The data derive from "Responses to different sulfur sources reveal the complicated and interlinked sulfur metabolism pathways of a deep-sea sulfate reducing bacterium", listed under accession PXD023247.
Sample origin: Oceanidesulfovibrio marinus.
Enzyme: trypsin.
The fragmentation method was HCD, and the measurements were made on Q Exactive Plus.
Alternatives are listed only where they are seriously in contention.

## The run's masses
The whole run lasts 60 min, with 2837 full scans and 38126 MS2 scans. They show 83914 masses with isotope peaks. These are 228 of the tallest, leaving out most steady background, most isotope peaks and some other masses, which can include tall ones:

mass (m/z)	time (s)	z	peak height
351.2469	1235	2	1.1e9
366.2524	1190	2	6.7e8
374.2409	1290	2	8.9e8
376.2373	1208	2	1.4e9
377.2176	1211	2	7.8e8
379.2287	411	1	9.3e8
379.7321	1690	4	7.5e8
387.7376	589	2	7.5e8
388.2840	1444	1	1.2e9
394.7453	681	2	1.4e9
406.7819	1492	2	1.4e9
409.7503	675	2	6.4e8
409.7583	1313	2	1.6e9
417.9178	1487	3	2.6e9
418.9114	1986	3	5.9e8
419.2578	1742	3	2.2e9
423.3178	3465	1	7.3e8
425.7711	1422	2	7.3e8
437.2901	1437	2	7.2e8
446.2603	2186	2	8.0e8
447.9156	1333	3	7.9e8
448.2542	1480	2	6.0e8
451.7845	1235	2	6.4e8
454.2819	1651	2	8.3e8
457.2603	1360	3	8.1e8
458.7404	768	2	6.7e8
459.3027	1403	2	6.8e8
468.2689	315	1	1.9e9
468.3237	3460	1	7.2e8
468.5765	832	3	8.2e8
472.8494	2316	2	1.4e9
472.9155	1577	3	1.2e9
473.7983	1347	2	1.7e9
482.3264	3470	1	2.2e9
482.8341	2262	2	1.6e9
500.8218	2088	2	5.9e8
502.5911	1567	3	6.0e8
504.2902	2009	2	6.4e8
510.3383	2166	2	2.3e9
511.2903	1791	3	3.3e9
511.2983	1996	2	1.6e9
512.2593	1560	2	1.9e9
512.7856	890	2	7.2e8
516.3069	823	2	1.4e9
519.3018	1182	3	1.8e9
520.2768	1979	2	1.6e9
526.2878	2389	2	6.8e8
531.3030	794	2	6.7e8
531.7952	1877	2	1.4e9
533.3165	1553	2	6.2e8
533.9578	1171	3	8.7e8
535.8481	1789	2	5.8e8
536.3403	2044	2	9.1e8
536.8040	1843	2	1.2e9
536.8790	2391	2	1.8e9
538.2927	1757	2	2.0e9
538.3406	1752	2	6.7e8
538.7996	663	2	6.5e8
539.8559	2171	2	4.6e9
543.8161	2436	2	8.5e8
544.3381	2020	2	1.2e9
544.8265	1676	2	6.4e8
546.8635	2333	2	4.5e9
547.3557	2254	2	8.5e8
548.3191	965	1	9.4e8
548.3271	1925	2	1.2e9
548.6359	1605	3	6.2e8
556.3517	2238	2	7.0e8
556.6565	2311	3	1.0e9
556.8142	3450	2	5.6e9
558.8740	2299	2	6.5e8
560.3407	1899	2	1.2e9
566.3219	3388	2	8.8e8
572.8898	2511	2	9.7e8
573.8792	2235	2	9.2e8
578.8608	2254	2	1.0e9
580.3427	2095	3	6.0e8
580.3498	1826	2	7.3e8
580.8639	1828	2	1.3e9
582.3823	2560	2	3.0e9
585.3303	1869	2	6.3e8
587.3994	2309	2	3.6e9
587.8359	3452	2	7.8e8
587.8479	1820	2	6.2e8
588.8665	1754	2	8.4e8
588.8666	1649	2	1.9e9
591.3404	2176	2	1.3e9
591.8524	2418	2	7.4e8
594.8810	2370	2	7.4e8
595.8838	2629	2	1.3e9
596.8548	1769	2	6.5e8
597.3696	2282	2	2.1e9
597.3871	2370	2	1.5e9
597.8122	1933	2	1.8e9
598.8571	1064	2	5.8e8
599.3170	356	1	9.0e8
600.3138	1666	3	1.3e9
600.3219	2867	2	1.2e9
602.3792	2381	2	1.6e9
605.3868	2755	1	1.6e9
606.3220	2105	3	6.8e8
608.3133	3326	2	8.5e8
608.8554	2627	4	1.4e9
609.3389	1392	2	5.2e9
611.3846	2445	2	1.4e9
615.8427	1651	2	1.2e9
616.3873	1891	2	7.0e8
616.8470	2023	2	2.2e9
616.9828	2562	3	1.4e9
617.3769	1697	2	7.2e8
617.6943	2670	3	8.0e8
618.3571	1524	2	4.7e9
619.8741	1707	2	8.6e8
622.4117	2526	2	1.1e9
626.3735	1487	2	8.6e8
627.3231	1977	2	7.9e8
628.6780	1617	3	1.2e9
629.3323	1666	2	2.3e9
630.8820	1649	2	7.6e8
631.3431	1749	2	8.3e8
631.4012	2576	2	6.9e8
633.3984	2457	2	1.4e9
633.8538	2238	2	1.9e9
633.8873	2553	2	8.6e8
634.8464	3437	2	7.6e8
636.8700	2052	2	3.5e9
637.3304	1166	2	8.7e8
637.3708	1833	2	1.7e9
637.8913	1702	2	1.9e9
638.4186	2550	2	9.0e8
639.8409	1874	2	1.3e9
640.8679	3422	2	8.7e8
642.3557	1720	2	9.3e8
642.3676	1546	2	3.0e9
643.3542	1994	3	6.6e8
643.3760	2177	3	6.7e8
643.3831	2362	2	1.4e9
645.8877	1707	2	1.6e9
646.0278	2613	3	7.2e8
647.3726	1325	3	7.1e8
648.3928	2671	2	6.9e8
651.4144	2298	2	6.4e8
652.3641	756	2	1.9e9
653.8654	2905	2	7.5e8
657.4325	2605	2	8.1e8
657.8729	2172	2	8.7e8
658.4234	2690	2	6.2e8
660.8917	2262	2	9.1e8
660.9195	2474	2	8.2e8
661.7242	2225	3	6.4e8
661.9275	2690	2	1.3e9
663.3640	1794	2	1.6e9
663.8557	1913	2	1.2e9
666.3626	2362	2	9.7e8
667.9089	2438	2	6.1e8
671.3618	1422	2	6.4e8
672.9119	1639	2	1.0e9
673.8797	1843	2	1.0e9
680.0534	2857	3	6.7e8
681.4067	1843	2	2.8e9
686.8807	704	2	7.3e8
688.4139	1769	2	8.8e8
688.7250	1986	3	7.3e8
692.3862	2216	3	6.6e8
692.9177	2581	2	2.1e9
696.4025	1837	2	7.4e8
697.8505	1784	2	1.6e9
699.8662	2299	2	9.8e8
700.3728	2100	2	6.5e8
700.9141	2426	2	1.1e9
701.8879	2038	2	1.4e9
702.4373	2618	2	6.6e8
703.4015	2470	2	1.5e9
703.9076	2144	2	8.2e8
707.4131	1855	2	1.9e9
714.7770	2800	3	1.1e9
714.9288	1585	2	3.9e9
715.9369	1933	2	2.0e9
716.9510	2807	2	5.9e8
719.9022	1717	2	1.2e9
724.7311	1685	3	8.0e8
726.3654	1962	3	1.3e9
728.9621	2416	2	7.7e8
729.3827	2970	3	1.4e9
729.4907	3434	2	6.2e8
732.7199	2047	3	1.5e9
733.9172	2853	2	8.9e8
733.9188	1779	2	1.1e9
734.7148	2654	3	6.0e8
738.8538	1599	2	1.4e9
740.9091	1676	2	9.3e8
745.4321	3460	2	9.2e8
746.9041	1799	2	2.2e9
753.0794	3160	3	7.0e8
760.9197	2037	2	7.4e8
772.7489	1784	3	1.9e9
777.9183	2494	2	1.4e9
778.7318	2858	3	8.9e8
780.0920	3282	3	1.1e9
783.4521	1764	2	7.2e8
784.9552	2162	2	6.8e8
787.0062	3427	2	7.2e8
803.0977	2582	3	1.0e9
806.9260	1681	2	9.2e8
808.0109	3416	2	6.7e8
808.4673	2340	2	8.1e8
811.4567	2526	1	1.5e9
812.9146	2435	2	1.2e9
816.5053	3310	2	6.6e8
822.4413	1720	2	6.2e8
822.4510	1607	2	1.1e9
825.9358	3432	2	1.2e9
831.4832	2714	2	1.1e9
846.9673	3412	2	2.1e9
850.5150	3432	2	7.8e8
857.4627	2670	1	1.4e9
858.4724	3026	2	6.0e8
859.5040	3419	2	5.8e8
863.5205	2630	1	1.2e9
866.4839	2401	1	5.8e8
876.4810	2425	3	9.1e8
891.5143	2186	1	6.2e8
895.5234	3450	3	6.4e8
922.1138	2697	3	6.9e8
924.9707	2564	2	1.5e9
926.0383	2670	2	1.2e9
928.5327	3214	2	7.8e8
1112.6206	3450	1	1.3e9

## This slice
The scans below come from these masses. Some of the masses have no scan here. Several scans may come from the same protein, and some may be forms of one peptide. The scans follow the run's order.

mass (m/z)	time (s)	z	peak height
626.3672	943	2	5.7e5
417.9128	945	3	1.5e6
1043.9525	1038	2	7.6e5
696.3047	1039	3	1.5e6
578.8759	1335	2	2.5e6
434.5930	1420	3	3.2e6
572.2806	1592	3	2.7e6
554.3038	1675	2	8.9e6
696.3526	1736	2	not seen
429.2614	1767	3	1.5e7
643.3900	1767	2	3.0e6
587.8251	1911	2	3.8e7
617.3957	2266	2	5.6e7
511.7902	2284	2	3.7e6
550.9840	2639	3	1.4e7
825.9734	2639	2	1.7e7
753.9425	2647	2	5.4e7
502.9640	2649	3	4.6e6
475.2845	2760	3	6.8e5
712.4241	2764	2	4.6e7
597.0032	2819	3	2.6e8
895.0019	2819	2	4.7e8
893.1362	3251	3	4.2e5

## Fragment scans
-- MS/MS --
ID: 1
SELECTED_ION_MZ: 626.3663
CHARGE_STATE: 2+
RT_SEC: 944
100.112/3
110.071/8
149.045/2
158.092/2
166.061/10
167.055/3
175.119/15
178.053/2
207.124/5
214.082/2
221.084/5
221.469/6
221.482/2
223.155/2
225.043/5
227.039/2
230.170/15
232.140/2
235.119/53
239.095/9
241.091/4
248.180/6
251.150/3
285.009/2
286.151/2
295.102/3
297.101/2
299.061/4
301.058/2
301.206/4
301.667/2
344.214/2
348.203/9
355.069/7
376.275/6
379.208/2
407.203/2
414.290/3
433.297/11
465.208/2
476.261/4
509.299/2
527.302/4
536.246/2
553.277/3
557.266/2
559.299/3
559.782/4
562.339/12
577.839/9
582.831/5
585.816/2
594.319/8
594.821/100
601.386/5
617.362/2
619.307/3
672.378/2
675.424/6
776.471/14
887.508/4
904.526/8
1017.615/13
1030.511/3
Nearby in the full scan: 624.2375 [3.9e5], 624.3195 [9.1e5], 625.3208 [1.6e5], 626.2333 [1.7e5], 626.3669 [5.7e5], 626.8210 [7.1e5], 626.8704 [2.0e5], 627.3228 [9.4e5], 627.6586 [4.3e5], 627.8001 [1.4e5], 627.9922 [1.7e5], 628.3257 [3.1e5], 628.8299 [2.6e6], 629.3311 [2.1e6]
Fragment ions:
- 110.071: imm H
- 207.124: a2
- 230.170: intact tag
- 235.119: b2
- 348.203: b3
- 376.275: y1
- 379.208: int(HLQ)
- 433.297: y2
- 476.261: b4
- 559.299: b5-H2O
- 562.339: y3
- 577.839: y8^2
- 617.362: precursor-H2O^2
- 672.378: b6-H2O
- 675.424: y4
- 776.471: y5
- 887.508: y6-NH3
- 904.526: y6
- 1017.615: y7
Peptide call: PHLQTIEGK(+229.16) - secure

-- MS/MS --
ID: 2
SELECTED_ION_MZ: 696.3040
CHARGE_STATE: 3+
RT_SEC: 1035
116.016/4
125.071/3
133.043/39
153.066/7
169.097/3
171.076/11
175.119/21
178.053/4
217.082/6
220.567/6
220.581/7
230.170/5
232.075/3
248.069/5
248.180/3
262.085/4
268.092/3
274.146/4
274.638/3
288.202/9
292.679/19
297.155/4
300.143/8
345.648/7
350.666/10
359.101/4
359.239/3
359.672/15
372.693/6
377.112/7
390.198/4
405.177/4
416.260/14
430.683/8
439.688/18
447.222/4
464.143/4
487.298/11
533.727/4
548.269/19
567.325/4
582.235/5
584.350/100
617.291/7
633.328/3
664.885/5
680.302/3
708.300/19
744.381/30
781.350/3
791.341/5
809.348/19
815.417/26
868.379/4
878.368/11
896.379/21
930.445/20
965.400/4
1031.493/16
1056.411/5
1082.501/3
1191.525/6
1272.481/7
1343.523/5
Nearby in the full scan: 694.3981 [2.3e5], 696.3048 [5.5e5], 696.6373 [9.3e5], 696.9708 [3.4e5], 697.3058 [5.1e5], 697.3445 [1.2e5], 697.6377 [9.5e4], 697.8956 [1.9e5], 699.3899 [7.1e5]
Fragment ions:
- 133.043: imm C(cam)
- 169.097: int(PA)
- 175.119: y1
- 217.082: int(TD)
- 230.170: intact tag
- 232.075: int(AC(+57.02))
- 248.069: int(SC(+57.02))
- 262.085: int(TC(+57.02))
- 288.202: y2
- 292.679: y6^2
- 297.155: int(PAGA)
- 359.101: int(C(+57.02)TD-H2O)
- 359.239: y3
- 372.693: y7^2
- 377.112: int(C(+57.02)TD)
- 390.198: b1
- 416.260: y4
- 447.222: b2
- 464.143: int(SC(+57.02)TD)
- 487.298: y5
- 548.269: b3
- 567.325: y6-NH3
- 584.350: y6
- 680.302: a4
- 708.300: b4
- 744.381: y7
- 781.350: a5
- 791.341: b5-H2O
- 809.348: b5
- 815.417: y8
- 868.379: a6
- 878.368: b6-H2O
- 896.379: b6
- 930.445: y9
- 1031.493: y10
- 1056.411: b7
- 1191.525: y11
- 1272.481: b9
- 1343.523: b10
Peptide call: (+229.16)-C(+57.02)GTC(+57.02)TSC(+57.02)TDAC(+57.02)PAGAIR - secure

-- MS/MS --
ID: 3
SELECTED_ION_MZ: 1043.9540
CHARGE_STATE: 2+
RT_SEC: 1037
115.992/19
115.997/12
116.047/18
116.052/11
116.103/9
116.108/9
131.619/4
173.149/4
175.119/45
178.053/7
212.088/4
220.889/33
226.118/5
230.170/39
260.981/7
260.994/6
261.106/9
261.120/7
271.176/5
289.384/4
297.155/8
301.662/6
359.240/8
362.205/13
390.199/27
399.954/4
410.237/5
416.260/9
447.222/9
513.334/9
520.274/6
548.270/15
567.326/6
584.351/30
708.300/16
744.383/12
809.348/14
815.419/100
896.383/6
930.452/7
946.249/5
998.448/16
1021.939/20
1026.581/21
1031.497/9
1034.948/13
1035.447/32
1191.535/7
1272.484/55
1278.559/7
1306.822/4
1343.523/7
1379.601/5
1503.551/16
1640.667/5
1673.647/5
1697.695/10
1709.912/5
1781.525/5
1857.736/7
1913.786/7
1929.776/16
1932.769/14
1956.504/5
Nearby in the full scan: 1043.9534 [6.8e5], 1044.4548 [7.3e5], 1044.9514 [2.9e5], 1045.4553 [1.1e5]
Same neutral mass as scan 2, in a different charge state and at about the same time. The peaks in common include scan 2's y3, y4, y6, y7, y8, y9, y10 and y11.
Fragment ions:
- 175.119: y1
- 226.118: int(PAG)
- 230.170: intact tag
- 271.176: y2-NH3
- 297.155: int(PAGA)
- 359.240: y3
- 362.205: a1
- 390.199: b1
- 410.237: int(PAGAI)
- 416.260: y4
- 447.222: b2
- 520.274: a3
- 548.270: b3
- 567.326: y6-NH3
- 584.351: y6
- 708.300: b4
- 744.383: y7
- 809.348: b5
- 815.419: y8
- 896.383: b6
- 930.452: y9
- 1031.497: y10
- 1034.948: precursor-H2O^2
- 1035.447: precursor-NH3^2
- 1191.535: y11
- 1272.484: b9
- 1278.559: y12
- 1343.523: b10
- 1379.601: y13
- 1503.551: b11
- 1640.667: y15
- 1697.695: y16
Peptide call: (+229.16)-C(+57.02)GTC(+57.02)TSC(+57.02)TDAC(+57.02)PAGAIR - secure

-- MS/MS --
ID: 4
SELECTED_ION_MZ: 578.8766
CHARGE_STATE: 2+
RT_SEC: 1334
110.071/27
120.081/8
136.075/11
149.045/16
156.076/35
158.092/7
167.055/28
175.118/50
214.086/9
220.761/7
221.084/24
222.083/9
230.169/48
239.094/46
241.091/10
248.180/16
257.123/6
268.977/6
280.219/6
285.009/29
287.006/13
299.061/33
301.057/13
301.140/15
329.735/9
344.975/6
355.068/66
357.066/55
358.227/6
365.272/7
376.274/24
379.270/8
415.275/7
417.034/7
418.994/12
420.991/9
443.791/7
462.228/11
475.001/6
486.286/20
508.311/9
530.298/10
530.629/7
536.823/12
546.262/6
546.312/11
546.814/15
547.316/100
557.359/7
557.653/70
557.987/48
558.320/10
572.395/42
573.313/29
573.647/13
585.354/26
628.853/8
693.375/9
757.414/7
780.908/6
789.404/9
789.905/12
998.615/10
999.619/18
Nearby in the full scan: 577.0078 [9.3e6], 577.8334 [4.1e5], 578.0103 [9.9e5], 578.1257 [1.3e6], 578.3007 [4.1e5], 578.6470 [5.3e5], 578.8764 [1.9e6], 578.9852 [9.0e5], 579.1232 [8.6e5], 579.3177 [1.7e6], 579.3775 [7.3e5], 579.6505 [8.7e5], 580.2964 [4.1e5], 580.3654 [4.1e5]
Fragment ions:
- 230.169: intact tag
- 358.227: b2
- 376.274: y1
- 486.286: b3
- 557.359: a4
- 572.395: y3
- 585.354: b4
Peptide call: (+229.16)-GAQVPVK(+229.16) - probable

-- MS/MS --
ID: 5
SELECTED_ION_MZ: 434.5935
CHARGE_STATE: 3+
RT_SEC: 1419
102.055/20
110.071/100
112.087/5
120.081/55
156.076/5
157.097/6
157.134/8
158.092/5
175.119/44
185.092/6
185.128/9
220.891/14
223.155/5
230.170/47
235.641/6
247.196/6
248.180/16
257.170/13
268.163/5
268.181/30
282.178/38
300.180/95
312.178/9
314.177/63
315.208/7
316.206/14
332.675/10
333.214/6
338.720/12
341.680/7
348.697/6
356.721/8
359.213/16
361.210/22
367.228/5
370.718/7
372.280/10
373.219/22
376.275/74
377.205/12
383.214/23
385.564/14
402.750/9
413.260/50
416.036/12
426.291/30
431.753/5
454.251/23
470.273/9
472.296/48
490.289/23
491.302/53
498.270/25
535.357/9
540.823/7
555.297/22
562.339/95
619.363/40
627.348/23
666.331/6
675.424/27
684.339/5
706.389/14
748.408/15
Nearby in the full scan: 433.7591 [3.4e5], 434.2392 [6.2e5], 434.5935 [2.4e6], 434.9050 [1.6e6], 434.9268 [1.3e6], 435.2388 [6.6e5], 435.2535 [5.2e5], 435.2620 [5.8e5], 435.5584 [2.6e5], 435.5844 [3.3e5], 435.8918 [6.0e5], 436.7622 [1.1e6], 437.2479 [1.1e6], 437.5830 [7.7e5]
Fragment ions:
- 110.071: imm H
- 230.170: intact tag
- 314.177: b3^2
- 370.718: b4^2
- 376.275: y1
- 377.205: b1
- 413.260: precursor-CH4SO^3
- 426.291: b2-CH4SO
- 490.289: b2
- 491.302: y2
- 562.339: y3
- 627.348: b3
- 675.424: y4
Peptide call: (+229.16)-M(+15.99)LHLADK(+229.16) - secure

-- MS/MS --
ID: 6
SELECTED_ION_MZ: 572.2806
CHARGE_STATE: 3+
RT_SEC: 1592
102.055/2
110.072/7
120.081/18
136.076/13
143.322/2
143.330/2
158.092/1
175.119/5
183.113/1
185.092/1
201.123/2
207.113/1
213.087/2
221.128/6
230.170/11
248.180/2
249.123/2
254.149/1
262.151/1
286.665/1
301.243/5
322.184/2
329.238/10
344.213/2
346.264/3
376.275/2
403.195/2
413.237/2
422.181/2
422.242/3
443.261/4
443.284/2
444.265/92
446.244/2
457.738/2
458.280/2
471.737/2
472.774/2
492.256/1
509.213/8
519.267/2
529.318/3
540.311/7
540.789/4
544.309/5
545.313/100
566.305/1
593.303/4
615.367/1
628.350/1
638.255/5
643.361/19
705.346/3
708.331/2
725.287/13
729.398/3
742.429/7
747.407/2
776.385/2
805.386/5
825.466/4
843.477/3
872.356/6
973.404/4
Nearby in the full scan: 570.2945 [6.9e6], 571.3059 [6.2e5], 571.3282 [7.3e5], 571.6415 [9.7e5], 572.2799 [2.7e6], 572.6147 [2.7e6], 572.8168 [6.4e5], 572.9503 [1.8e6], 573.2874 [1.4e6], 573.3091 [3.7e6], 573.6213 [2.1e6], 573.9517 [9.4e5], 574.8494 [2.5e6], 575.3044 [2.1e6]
Fragment ions:
- 102.055: imm E
- 120.081: imm F
- 158.092: y1-NH3
- 175.119: y1
- 230.170: intact tag
- 262.151: y2
- 344.213: b1
- 422.181: y3
- 443.284: b2
- 509.213: y4
- 615.367: a4
- 638.255: y5
- 643.361: b4
- 725.287: y6
- 742.429: b5
- 825.466: b6-H2O
- 843.477: b6
- 872.356: y7
- 973.404: y8
Peptide call: (+229.16)-NVEAVTFSESC(+57.02)SR - secure

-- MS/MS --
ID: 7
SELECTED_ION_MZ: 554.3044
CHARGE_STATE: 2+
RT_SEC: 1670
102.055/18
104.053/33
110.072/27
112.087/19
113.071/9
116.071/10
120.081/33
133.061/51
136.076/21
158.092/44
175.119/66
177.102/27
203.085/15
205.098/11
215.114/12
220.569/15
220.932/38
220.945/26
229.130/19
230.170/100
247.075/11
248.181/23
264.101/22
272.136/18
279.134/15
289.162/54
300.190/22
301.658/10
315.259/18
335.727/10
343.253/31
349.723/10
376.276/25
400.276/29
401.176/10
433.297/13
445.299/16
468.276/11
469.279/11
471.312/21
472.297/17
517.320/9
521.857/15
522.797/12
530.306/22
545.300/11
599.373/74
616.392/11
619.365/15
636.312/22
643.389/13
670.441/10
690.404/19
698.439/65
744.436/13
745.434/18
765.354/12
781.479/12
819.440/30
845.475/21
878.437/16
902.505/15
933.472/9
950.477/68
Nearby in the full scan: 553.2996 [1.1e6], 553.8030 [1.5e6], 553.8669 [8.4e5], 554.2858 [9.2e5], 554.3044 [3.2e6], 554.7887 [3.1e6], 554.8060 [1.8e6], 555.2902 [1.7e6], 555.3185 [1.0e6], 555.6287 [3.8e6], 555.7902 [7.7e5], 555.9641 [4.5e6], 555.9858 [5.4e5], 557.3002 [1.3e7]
Fragment ions:
- 102.055: imm E
- 112.087: imm R-NH3
- 120.081: imm F
- 158.092: y1-NH3
- 175.119: y1
- 215.114: y2-NH3
- 230.170: intact tag
- 272.136: y3-NH3
- 289.162: y3
- 315.259: a1
- 343.253: b1
- 401.176: y4-NH3
- 472.297: b2
- 545.300: precursor-H2O^2
- 619.365: b3
- 636.312: y6
- 690.404: b4
- 765.354: y7
- 819.440: b5
Peptide call: (+229.16)-LEFAEGGR - secure

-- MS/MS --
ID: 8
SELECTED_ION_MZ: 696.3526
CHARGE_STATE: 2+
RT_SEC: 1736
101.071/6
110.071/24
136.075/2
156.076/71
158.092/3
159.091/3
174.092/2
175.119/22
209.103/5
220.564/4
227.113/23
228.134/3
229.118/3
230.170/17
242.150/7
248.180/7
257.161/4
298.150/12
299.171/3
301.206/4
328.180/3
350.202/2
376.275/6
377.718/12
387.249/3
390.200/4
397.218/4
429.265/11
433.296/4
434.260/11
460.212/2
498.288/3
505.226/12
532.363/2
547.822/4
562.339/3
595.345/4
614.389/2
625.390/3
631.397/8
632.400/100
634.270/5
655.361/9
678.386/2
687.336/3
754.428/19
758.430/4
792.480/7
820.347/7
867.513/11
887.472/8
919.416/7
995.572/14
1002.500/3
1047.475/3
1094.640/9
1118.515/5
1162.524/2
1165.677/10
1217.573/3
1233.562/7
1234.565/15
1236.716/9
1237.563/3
Fragment ions:
- 101.071: imm Q
- 158.092: y1-NH3
- 159.091: imm W
- 175.119: y1
- 230.170: intact tag
- 257.161: y2-NH3
- 390.200: b1
- 505.226: b2
- 634.270: b3
- 758.430: y6
- 820.347: b4
- 887.472: y7
- 919.416: b5
- 1002.500: y8
- 1047.475: b6
- 1118.515: b7
- 1217.573: b8
Peptide call: (+229.16)-C(+57.02)DEWVQAVR - secure

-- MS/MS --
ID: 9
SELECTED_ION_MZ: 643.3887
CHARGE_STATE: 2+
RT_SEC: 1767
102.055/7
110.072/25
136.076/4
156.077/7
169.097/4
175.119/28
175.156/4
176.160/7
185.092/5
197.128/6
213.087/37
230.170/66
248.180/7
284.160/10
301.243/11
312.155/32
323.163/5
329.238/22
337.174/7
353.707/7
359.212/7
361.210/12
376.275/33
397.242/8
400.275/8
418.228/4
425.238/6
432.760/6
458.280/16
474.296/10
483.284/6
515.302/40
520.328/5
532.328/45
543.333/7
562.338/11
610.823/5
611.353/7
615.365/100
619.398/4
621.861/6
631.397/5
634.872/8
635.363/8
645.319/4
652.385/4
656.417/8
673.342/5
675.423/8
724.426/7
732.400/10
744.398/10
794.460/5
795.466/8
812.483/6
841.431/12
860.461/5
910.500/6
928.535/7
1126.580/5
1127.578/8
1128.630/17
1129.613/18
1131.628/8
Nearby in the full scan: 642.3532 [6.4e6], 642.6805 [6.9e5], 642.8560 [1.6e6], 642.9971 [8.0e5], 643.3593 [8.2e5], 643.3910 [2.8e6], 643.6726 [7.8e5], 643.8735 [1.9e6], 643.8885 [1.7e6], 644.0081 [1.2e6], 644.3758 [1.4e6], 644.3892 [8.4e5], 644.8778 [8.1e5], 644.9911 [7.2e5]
Compared with scan 5, this peptide measures about 16.00 Da lighter. The peaks in common include that scan's y1, y3 and y4. Shifted by that mass: that scan's b1 to 361.210, b2 to 474.296, b3 to 611.353.
Fragment ions:
- 110.072: imm H
- 230.170: intact tag
- 361.210: b1
- 376.275: y1
- 474.296: b2
- 562.338: y3
- 611.353: b3
- 634.872: precursor-NH3^2
- 675.423: y4
- 795.466: b5
- 812.483: y5
- 910.500: b6
Peptide call: (+229.16)-MLHLADK(+229.16) - secure

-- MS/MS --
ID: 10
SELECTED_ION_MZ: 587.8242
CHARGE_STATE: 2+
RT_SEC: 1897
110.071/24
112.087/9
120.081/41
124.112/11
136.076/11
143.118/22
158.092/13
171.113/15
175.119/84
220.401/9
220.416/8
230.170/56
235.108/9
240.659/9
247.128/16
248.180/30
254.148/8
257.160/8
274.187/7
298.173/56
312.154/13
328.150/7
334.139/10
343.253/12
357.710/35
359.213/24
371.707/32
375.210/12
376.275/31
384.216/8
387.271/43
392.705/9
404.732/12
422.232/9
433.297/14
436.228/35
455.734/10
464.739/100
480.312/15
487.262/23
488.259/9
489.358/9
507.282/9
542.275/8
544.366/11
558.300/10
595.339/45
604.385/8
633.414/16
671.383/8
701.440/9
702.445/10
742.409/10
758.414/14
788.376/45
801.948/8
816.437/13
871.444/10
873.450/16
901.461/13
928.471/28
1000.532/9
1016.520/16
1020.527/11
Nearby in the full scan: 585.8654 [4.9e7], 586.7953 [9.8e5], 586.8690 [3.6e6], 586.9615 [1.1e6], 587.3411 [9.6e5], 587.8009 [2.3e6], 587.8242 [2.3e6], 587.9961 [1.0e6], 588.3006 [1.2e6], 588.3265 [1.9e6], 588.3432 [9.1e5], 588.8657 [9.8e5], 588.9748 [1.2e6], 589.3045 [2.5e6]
Fragment ions:
- 112.087: imm R-NH3
- 158.092: y1-NH3
- 175.119: y1
- 230.170: intact tag
- 257.160: y2-NH3
- 274.187: y2
- 359.213: b1
- 387.271: y3
- 788.376: b5
- 816.437: y7
- 901.461: b6
- 1000.532: b7
Peptide call: (+229.16)-EWGADIVR - probable

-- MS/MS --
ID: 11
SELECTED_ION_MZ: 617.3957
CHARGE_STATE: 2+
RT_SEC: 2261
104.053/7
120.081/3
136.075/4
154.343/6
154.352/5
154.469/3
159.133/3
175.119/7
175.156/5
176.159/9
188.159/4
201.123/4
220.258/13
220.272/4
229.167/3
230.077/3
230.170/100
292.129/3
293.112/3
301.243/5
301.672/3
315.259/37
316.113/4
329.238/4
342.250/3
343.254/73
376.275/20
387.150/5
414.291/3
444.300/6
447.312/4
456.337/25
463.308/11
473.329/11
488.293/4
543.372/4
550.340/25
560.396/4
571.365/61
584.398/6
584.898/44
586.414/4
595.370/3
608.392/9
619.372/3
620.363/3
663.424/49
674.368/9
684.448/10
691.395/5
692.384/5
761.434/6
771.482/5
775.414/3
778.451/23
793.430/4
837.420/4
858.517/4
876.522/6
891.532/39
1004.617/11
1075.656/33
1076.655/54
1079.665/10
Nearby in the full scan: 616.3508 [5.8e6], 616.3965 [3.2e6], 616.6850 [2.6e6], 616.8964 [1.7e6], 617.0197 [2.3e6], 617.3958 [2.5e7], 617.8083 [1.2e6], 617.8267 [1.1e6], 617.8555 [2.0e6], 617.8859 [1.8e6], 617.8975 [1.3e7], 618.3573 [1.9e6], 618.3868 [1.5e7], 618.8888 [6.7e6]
Fragment ions:
- 201.123: int(IS)
- 230.170: intact tag
- 315.259: a1
- 343.254: b1
- 376.275: y1
- 456.337: b2
- 463.308: y2
- 543.372: a3
- 550.340: y3
- 571.365: b3
- 608.392: precursor-H2O^2
- 663.424: y4
- 684.448: b4
- 771.482: b5
- 778.451: y5
- 858.517: b6
- 891.532: y6
Peptide call: (+229.16)-IIDISSK(+229.16) - secure

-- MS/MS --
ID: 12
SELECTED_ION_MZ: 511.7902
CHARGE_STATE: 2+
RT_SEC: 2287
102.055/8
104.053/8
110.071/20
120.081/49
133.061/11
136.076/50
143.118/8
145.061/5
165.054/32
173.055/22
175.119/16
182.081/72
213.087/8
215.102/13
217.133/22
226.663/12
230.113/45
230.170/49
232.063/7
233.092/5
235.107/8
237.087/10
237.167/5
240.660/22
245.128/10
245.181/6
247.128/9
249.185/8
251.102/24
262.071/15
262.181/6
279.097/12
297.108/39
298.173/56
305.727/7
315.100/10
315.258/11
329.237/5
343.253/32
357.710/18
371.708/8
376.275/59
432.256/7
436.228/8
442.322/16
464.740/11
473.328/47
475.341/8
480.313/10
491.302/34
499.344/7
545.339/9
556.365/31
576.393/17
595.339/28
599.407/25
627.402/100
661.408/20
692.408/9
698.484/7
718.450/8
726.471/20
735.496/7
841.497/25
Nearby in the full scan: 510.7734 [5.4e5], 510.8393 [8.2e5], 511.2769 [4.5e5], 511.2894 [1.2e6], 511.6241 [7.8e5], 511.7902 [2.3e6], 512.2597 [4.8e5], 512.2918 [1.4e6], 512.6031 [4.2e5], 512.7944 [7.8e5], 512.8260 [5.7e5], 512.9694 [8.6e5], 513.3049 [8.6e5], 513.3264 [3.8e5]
Fragment ions:
- 136.076: imm Y
- 182.081: y1
- 230.170: intact tag
- 279.097: y2-H2O
- 297.108: y2
- 315.258: a1
- 343.253: b1
- 442.322: b2
- 499.344: b3
- 556.365: b4
- 599.407: a5
- 627.402: b5
- 726.471: b6
- 841.497: b7
Peptide call: (+229.16)-LVGGAVDY - secure

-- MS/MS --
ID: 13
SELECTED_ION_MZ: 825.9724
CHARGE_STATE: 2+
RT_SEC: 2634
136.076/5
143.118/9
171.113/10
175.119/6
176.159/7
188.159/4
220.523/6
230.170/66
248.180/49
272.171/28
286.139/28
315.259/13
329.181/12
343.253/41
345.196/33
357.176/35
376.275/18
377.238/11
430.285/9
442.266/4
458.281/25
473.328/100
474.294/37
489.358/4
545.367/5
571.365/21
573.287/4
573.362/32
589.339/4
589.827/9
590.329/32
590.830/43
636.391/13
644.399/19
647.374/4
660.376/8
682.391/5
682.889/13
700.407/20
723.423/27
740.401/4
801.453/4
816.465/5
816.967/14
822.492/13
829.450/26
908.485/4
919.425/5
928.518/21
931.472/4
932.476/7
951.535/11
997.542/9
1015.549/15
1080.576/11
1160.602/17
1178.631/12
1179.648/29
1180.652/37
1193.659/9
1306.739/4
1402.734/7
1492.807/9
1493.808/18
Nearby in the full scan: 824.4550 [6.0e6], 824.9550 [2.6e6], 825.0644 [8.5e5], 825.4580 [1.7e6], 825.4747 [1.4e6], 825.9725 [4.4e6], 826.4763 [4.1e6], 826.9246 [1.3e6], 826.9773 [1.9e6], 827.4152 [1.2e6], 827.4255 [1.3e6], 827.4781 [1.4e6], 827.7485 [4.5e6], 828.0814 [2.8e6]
Fragment ions:
- 136.076: imm Y
- 230.170: intact tag
- 345.196: b1
- 376.275: y1
- 430.285: a2
- 458.281: b2
- 473.328: y2
- 571.365: b3
- 636.391: y3
- 682.391: b4-H2O
- 700.407: b4
- 723.423: y4
- 801.453: a5
- 816.967: precursor-H2O^2
- 822.492: y5
- 829.450: b5
- 928.518: b6
- 951.535: y6
- 997.542: b7-H2O
- 1015.549: b7
- 1080.576: y7
- 1160.602: b8-H2O
- 1193.659: y8
- 1306.739: y9
Peptide call: (+229.16)-DILEEVSYPK(+229.16) - secure

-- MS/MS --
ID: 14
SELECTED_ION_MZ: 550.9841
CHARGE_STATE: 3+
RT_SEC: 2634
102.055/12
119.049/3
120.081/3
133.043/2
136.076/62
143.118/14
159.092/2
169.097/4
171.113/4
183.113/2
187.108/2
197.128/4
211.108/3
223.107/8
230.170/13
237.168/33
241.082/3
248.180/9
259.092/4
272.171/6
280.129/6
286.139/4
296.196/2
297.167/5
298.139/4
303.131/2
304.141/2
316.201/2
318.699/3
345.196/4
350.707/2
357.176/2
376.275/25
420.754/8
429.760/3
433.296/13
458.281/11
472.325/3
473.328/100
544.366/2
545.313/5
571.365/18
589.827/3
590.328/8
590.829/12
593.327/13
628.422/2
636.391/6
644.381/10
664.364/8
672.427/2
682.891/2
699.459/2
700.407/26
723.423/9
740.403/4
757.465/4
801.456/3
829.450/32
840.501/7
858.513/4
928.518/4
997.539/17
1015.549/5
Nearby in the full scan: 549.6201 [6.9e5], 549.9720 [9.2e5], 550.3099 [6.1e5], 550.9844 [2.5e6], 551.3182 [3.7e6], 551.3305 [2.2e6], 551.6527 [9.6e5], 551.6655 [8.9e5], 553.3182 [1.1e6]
Same neutral mass as scan 13, at another charge and at about the same time. Recurring here: scan 13's b4, b5, b6, b7, y1, y2, y3 and y4.
Fragment ions:
- 102.055: imm E
- 136.076: imm Y
- 169.097: int(VS-H2O)
- 187.108: int(VS)
- 230.170: intact tag
- 237.168: y2^2
- 241.082: int(EE-H2O)
- 259.092: int(EE)
- 318.699: y3^2
- 345.196: b1
- 376.275: y1
- 458.281: b2
- 473.328: y2
- 545.313: precursor-NH3^3
- 571.365: b3
- 636.391: y3
- 700.407: b4
- 723.423: y4
- 801.456: a5
- 829.450: b5
- 928.518: b6
- 997.539: b7-H2O
- 1015.549: b7
Peptide call: (+229.16)-DILEEVSYPK(+229.16) - secure

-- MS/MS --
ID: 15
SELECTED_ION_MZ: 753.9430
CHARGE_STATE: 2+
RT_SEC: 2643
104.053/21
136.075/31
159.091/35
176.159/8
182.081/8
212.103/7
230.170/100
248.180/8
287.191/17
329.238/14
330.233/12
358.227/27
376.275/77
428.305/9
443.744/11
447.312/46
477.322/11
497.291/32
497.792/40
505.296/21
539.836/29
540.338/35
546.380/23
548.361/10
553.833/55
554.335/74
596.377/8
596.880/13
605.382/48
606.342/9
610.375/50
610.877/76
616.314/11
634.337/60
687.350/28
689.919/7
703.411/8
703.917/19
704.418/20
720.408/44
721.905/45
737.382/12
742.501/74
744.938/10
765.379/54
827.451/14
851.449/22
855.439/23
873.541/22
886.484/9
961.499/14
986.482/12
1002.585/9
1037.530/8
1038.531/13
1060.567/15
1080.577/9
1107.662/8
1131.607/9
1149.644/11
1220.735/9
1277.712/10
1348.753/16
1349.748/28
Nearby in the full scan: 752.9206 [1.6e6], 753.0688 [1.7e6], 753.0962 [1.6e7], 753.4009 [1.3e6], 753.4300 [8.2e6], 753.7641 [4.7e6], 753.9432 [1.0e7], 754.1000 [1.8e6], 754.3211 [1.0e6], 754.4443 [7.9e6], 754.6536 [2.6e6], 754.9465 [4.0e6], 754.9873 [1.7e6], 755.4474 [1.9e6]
Fragment ions:
- 104.053: imm M
- 230.170: intact tag
- 287.191: b1
- 330.233: a2
- 358.227: b2
- 376.275: y1
- 447.312: y2
- 505.296: b3
- 546.380: y3
- 606.342: a4
- 634.337: b4
- 737.382: a5
- 742.501: y5
- 744.938: precursor-H2O^2
- 765.379: b5
- 873.541: y6
- 961.499: b7
- 1002.585: y7
- 1060.567: b8
- 1131.607: b9
- 1149.644: y8
Peptide call: (+229.16)-GAFEMPVVAK(+229.16) - secure

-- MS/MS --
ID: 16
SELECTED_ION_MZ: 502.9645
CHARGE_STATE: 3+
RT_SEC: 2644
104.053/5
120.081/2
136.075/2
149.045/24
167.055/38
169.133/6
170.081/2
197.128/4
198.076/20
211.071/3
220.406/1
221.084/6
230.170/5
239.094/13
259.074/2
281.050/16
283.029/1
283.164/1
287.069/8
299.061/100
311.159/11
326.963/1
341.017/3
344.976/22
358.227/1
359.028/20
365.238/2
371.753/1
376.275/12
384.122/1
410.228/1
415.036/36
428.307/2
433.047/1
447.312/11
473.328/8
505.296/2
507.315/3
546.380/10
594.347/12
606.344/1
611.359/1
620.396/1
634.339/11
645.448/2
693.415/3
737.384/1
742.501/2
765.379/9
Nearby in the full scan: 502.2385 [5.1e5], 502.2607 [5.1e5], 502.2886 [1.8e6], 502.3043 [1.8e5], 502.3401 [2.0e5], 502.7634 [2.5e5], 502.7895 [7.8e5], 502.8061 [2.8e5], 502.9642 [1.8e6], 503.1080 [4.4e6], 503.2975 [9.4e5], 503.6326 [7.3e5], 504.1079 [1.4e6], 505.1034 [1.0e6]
Same neutral mass as scan 15, in a different charge state and at about the same time. Shared peaks include that scan's b2, b3, b4, b5, y1, y2, y3 and y5.
Fragment ions:
- 104.053: imm M
- 120.081: imm F
- 230.170: intact tag
- 358.227: b2
- 371.753: y5^2
- 376.275: y1
- 447.312: y2
- 505.296: b3
- 546.380: y3
- 606.344: a4
- 634.339: b4
- 645.448: y4
- 737.384: a5
- 742.501: y5
- 765.379: b5
Peptide call: (+229.16)-GAFEMPVVAK(+229.16) - secure

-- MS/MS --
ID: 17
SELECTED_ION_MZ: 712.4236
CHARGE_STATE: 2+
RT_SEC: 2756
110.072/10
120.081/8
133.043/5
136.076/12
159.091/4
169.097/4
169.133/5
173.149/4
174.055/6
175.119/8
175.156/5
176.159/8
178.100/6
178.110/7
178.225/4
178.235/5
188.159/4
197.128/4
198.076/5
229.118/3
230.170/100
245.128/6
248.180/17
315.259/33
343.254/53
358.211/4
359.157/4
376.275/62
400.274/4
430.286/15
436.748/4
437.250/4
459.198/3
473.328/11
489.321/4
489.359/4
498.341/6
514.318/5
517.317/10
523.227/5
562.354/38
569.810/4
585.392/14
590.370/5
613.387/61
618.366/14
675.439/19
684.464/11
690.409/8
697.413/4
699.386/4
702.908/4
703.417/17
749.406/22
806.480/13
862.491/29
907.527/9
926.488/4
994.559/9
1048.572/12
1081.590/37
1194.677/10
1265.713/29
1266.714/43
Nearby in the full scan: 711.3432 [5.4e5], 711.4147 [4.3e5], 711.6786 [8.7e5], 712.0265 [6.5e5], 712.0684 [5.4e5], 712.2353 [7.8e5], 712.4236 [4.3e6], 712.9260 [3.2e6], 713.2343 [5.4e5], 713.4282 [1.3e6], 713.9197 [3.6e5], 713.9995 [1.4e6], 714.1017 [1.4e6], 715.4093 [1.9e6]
Fragment ions:
- 120.081: imm F
- 230.170: intact tag
- 315.259: a1
- 343.254: b1
- 376.275: y1
- 703.417: precursor-H2O^2
- 1048.572: b8
- 1081.590: y8
Peptide call: (+229.16)-IFAGMLADK(+229.16) - probable

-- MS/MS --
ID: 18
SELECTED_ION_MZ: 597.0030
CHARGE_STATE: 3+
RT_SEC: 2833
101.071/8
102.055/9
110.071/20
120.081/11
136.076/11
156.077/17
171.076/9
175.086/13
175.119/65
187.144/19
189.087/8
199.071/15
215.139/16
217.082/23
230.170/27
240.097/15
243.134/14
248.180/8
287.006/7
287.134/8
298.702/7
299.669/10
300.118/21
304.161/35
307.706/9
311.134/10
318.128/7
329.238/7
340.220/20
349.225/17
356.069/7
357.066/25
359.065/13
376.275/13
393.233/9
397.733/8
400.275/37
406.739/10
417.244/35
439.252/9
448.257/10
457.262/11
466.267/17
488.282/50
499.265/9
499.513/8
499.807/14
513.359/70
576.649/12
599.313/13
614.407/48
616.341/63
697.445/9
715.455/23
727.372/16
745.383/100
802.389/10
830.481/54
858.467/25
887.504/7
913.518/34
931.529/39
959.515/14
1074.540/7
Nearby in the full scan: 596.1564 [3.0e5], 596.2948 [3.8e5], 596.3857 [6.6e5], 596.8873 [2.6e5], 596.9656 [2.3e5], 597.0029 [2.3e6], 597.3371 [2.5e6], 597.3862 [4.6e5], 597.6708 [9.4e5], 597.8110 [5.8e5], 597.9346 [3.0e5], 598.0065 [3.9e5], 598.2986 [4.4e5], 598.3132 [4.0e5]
Fragment ions:
- 101.071: imm Q
- 102.055: imm E
- 175.119: y1
- 187.144: int(LT-CO)
- 189.087: int(TD-CO)
- 199.071: int(TD-H2O)
- 215.139: int(LT)
- 217.082: int(TD)
- 230.170: intact tag
- 243.134: int(LE)
- 287.134: y2-NH3
- 299.669: y5-H2O^2
- 300.118: int(TTD-H2O)
- 304.161: y2
- 318.128: int(TTD)
- 400.275: b2
- 417.244: y3
- 488.282: y4
- 513.359: b3
- 599.313: y5-NH3
- 614.407: b4
- 616.341: y5
- 697.445: b5-H2O
- 715.455: b5
- 727.372: y6-H2O
- 745.383: y6
- 830.481: b6
- 858.467: y7
- 913.518: b7-H2O
- 931.529: b7
- 959.515: y8
- 1074.540: y9
Peptide call: (+229.16)-GLLTTDTLEQAIER - secure

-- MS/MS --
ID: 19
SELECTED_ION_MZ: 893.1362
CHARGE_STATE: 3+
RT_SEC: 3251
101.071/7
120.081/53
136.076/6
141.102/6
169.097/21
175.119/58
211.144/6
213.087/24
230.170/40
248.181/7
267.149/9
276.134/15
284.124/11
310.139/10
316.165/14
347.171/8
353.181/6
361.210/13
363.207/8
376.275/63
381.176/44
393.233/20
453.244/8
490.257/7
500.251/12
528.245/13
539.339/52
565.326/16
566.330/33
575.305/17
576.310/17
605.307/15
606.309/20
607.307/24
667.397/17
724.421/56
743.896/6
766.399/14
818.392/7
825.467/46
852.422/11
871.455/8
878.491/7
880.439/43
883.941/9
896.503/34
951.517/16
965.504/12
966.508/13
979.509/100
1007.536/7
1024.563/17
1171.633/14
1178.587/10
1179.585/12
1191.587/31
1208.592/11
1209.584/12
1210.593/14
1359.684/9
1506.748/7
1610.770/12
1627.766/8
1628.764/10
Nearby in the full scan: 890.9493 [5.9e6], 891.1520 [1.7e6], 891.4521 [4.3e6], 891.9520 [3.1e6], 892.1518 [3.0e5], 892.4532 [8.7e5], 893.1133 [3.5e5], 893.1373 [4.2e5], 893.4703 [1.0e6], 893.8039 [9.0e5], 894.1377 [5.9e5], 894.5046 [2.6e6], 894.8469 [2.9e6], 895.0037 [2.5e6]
Fragment ions:
- 101.071: imm Q
- 120.081: imm F
- 136.076: imm Y
- 141.102: int(PA-CO)
- 169.097: int(PA)
- 213.087: int(PD)
- 230.170: intact tag
- 276.134: int(FQ)
- 284.124: int(DPA)
- 310.139: int(PDP)
- 316.165: int(PAF)
- 347.171: int(FQA)
- 376.275: y1
- 381.176: int(PDPA)
- 393.233: b1
- 528.245: int(PDPAF)
- 539.339: y2
- 667.397: y3
- 724.421: y4
- 743.896: y11^2
- 766.399: b4
- 825.467: y5
- 878.491: y6-H2O
- 880.439: b5
- 896.503: y6
- 951.517: a6
- 979.509: b6
- 1007.536: y7-NH3
- 1024.563: y7
- 1171.633: y8
- 1191.587: b8
- 1359.684: b10
- 1506.748: b11
Peptide call: (+229.16)-YPFENVPDPAFFQATGQYK(+229.16) - probable

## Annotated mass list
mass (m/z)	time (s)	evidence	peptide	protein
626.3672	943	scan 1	PHLQTIEGK(+229.16)	ribH
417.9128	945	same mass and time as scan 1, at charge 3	PHLQTIEGK(+229.16)	ribH
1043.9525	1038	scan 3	(+229.16)-C(+57.02)GTC(+57.02)TSC(+57.02)TDAC(+57.02)PAGAIR	Epoxyqueuosine reductase (A0A6P1ZHM7)
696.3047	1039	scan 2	(+229.16)-C(+57.02)GTC(+57.02)TSC(+57.02)TDAC(+57.02)PAGAIR	Epoxyqueuosine reductase (A0A6P1ZHM7)
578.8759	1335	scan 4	(+229.16)-GAQVPVK(+229.16)	asparagine synthase (glutamine-hydrolyzing) (A0A6P1ZE60)
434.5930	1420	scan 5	(+229.16)-M(+15.99)LHLADK(+229.16)	asparagine synthase (glutamine-hydrolyzing) (A0A6P1ZE60)
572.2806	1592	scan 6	(+229.16)-NVEAVTFSESC(+57.02)SR	asparagine synthase (glutamine-hydrolyzing) (A0A6P1ZE60)
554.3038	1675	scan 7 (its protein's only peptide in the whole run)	(+229.16)-LEFAEGGR	Carboxypeptidase regulatory-like domain-containing protein (A0A6P1ZHN7) (rests on one peptide)
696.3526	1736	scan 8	(+229.16)-C(+57.02)DEWVQAVR	asparagine synthase (glutamine-hydrolyzing) (A0A6P1ZE60)
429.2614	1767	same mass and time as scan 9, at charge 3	(+229.16)-MLHLADK(+229.16)	asparagine synthase (glutamine-hydrolyzing) (A0A6P1ZE60)
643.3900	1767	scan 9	(+229.16)-MLHLADK(+229.16)	asparagine synthase (glutamine-hydrolyzing) (A0A6P1ZE60)
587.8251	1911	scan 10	(+229.16)-EWGADIVR	Epoxyqueuosine reductase (A0A6P1ZHM7)
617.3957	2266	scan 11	(+229.16)-IIDISSK(+229.16)	asparagine synthase (glutamine-hydrolyzing) (A0A6P1ZE60)
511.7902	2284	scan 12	(+229.16)-LVGGAVDY	ribH
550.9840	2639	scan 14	(+229.16)-DILEEVSYPK(+229.16)	asparagine synthase (glutamine-hydrolyzing) (A0A6P1ZE60)
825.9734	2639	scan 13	(+229.16)-DILEEVSYPK(+229.16)	asparagine synthase (glutamine-hydrolyzing) (A0A6P1ZE60)
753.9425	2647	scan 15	(+229.16)-GAFEMPVVAK(+229.16)	ribH
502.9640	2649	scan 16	(+229.16)-GAFEMPVVAK(+229.16)	ribH
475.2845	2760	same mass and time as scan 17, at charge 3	(+229.16)-IFAGMLADK(+229.16)	asparagine synthase (glutamine-hydrolyzing) (A0A6P1ZE60)
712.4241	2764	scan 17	(+229.16)-IFAGMLADK(+229.16)	asparagine synthase (glutamine-hydrolyzing) (A0A6P1ZE60)
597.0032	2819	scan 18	(+229.16)-GLLTTDTLEQAIER	ribH
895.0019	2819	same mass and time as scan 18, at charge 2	(+229.16)-GLLTTDTLEQAIER	ribH
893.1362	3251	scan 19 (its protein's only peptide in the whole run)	(+229.16)-YPFENVPDPAFFQATGQYK(+229.16)	AAA family ATPase (A0ABX6NAU5) (rests on one peptide)

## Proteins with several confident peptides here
- Scans 1, 12, 15, 16 and 18: 4 peptides of 6,7-dimethyl-8-ribityllumazine synthase (ribH, A0ABX6NGA3). These scans cover residues 2-10, 33-40, 58-67 and 117-130 of its 156 residues.
- Scans 2, 3 and 10: 2 peptides of Epoxyqueuosine reductase (DQK91_09475, A0A6P1ZHM7). These scans cover residues 17-24 and 168-184 of its 242 residues.
- Scans 4, 5, 6, 8, 9, 11, 13, 14 and 17: 7 peptides of asparagine synthase (glutamine-hydrolyzing) (DQK91_14100, A0A6P1ZE60). These scans cover residues 22-30, 268-276, 278-290, 338-344, 365-371, 458-464 and 562-571 of its 595 residues.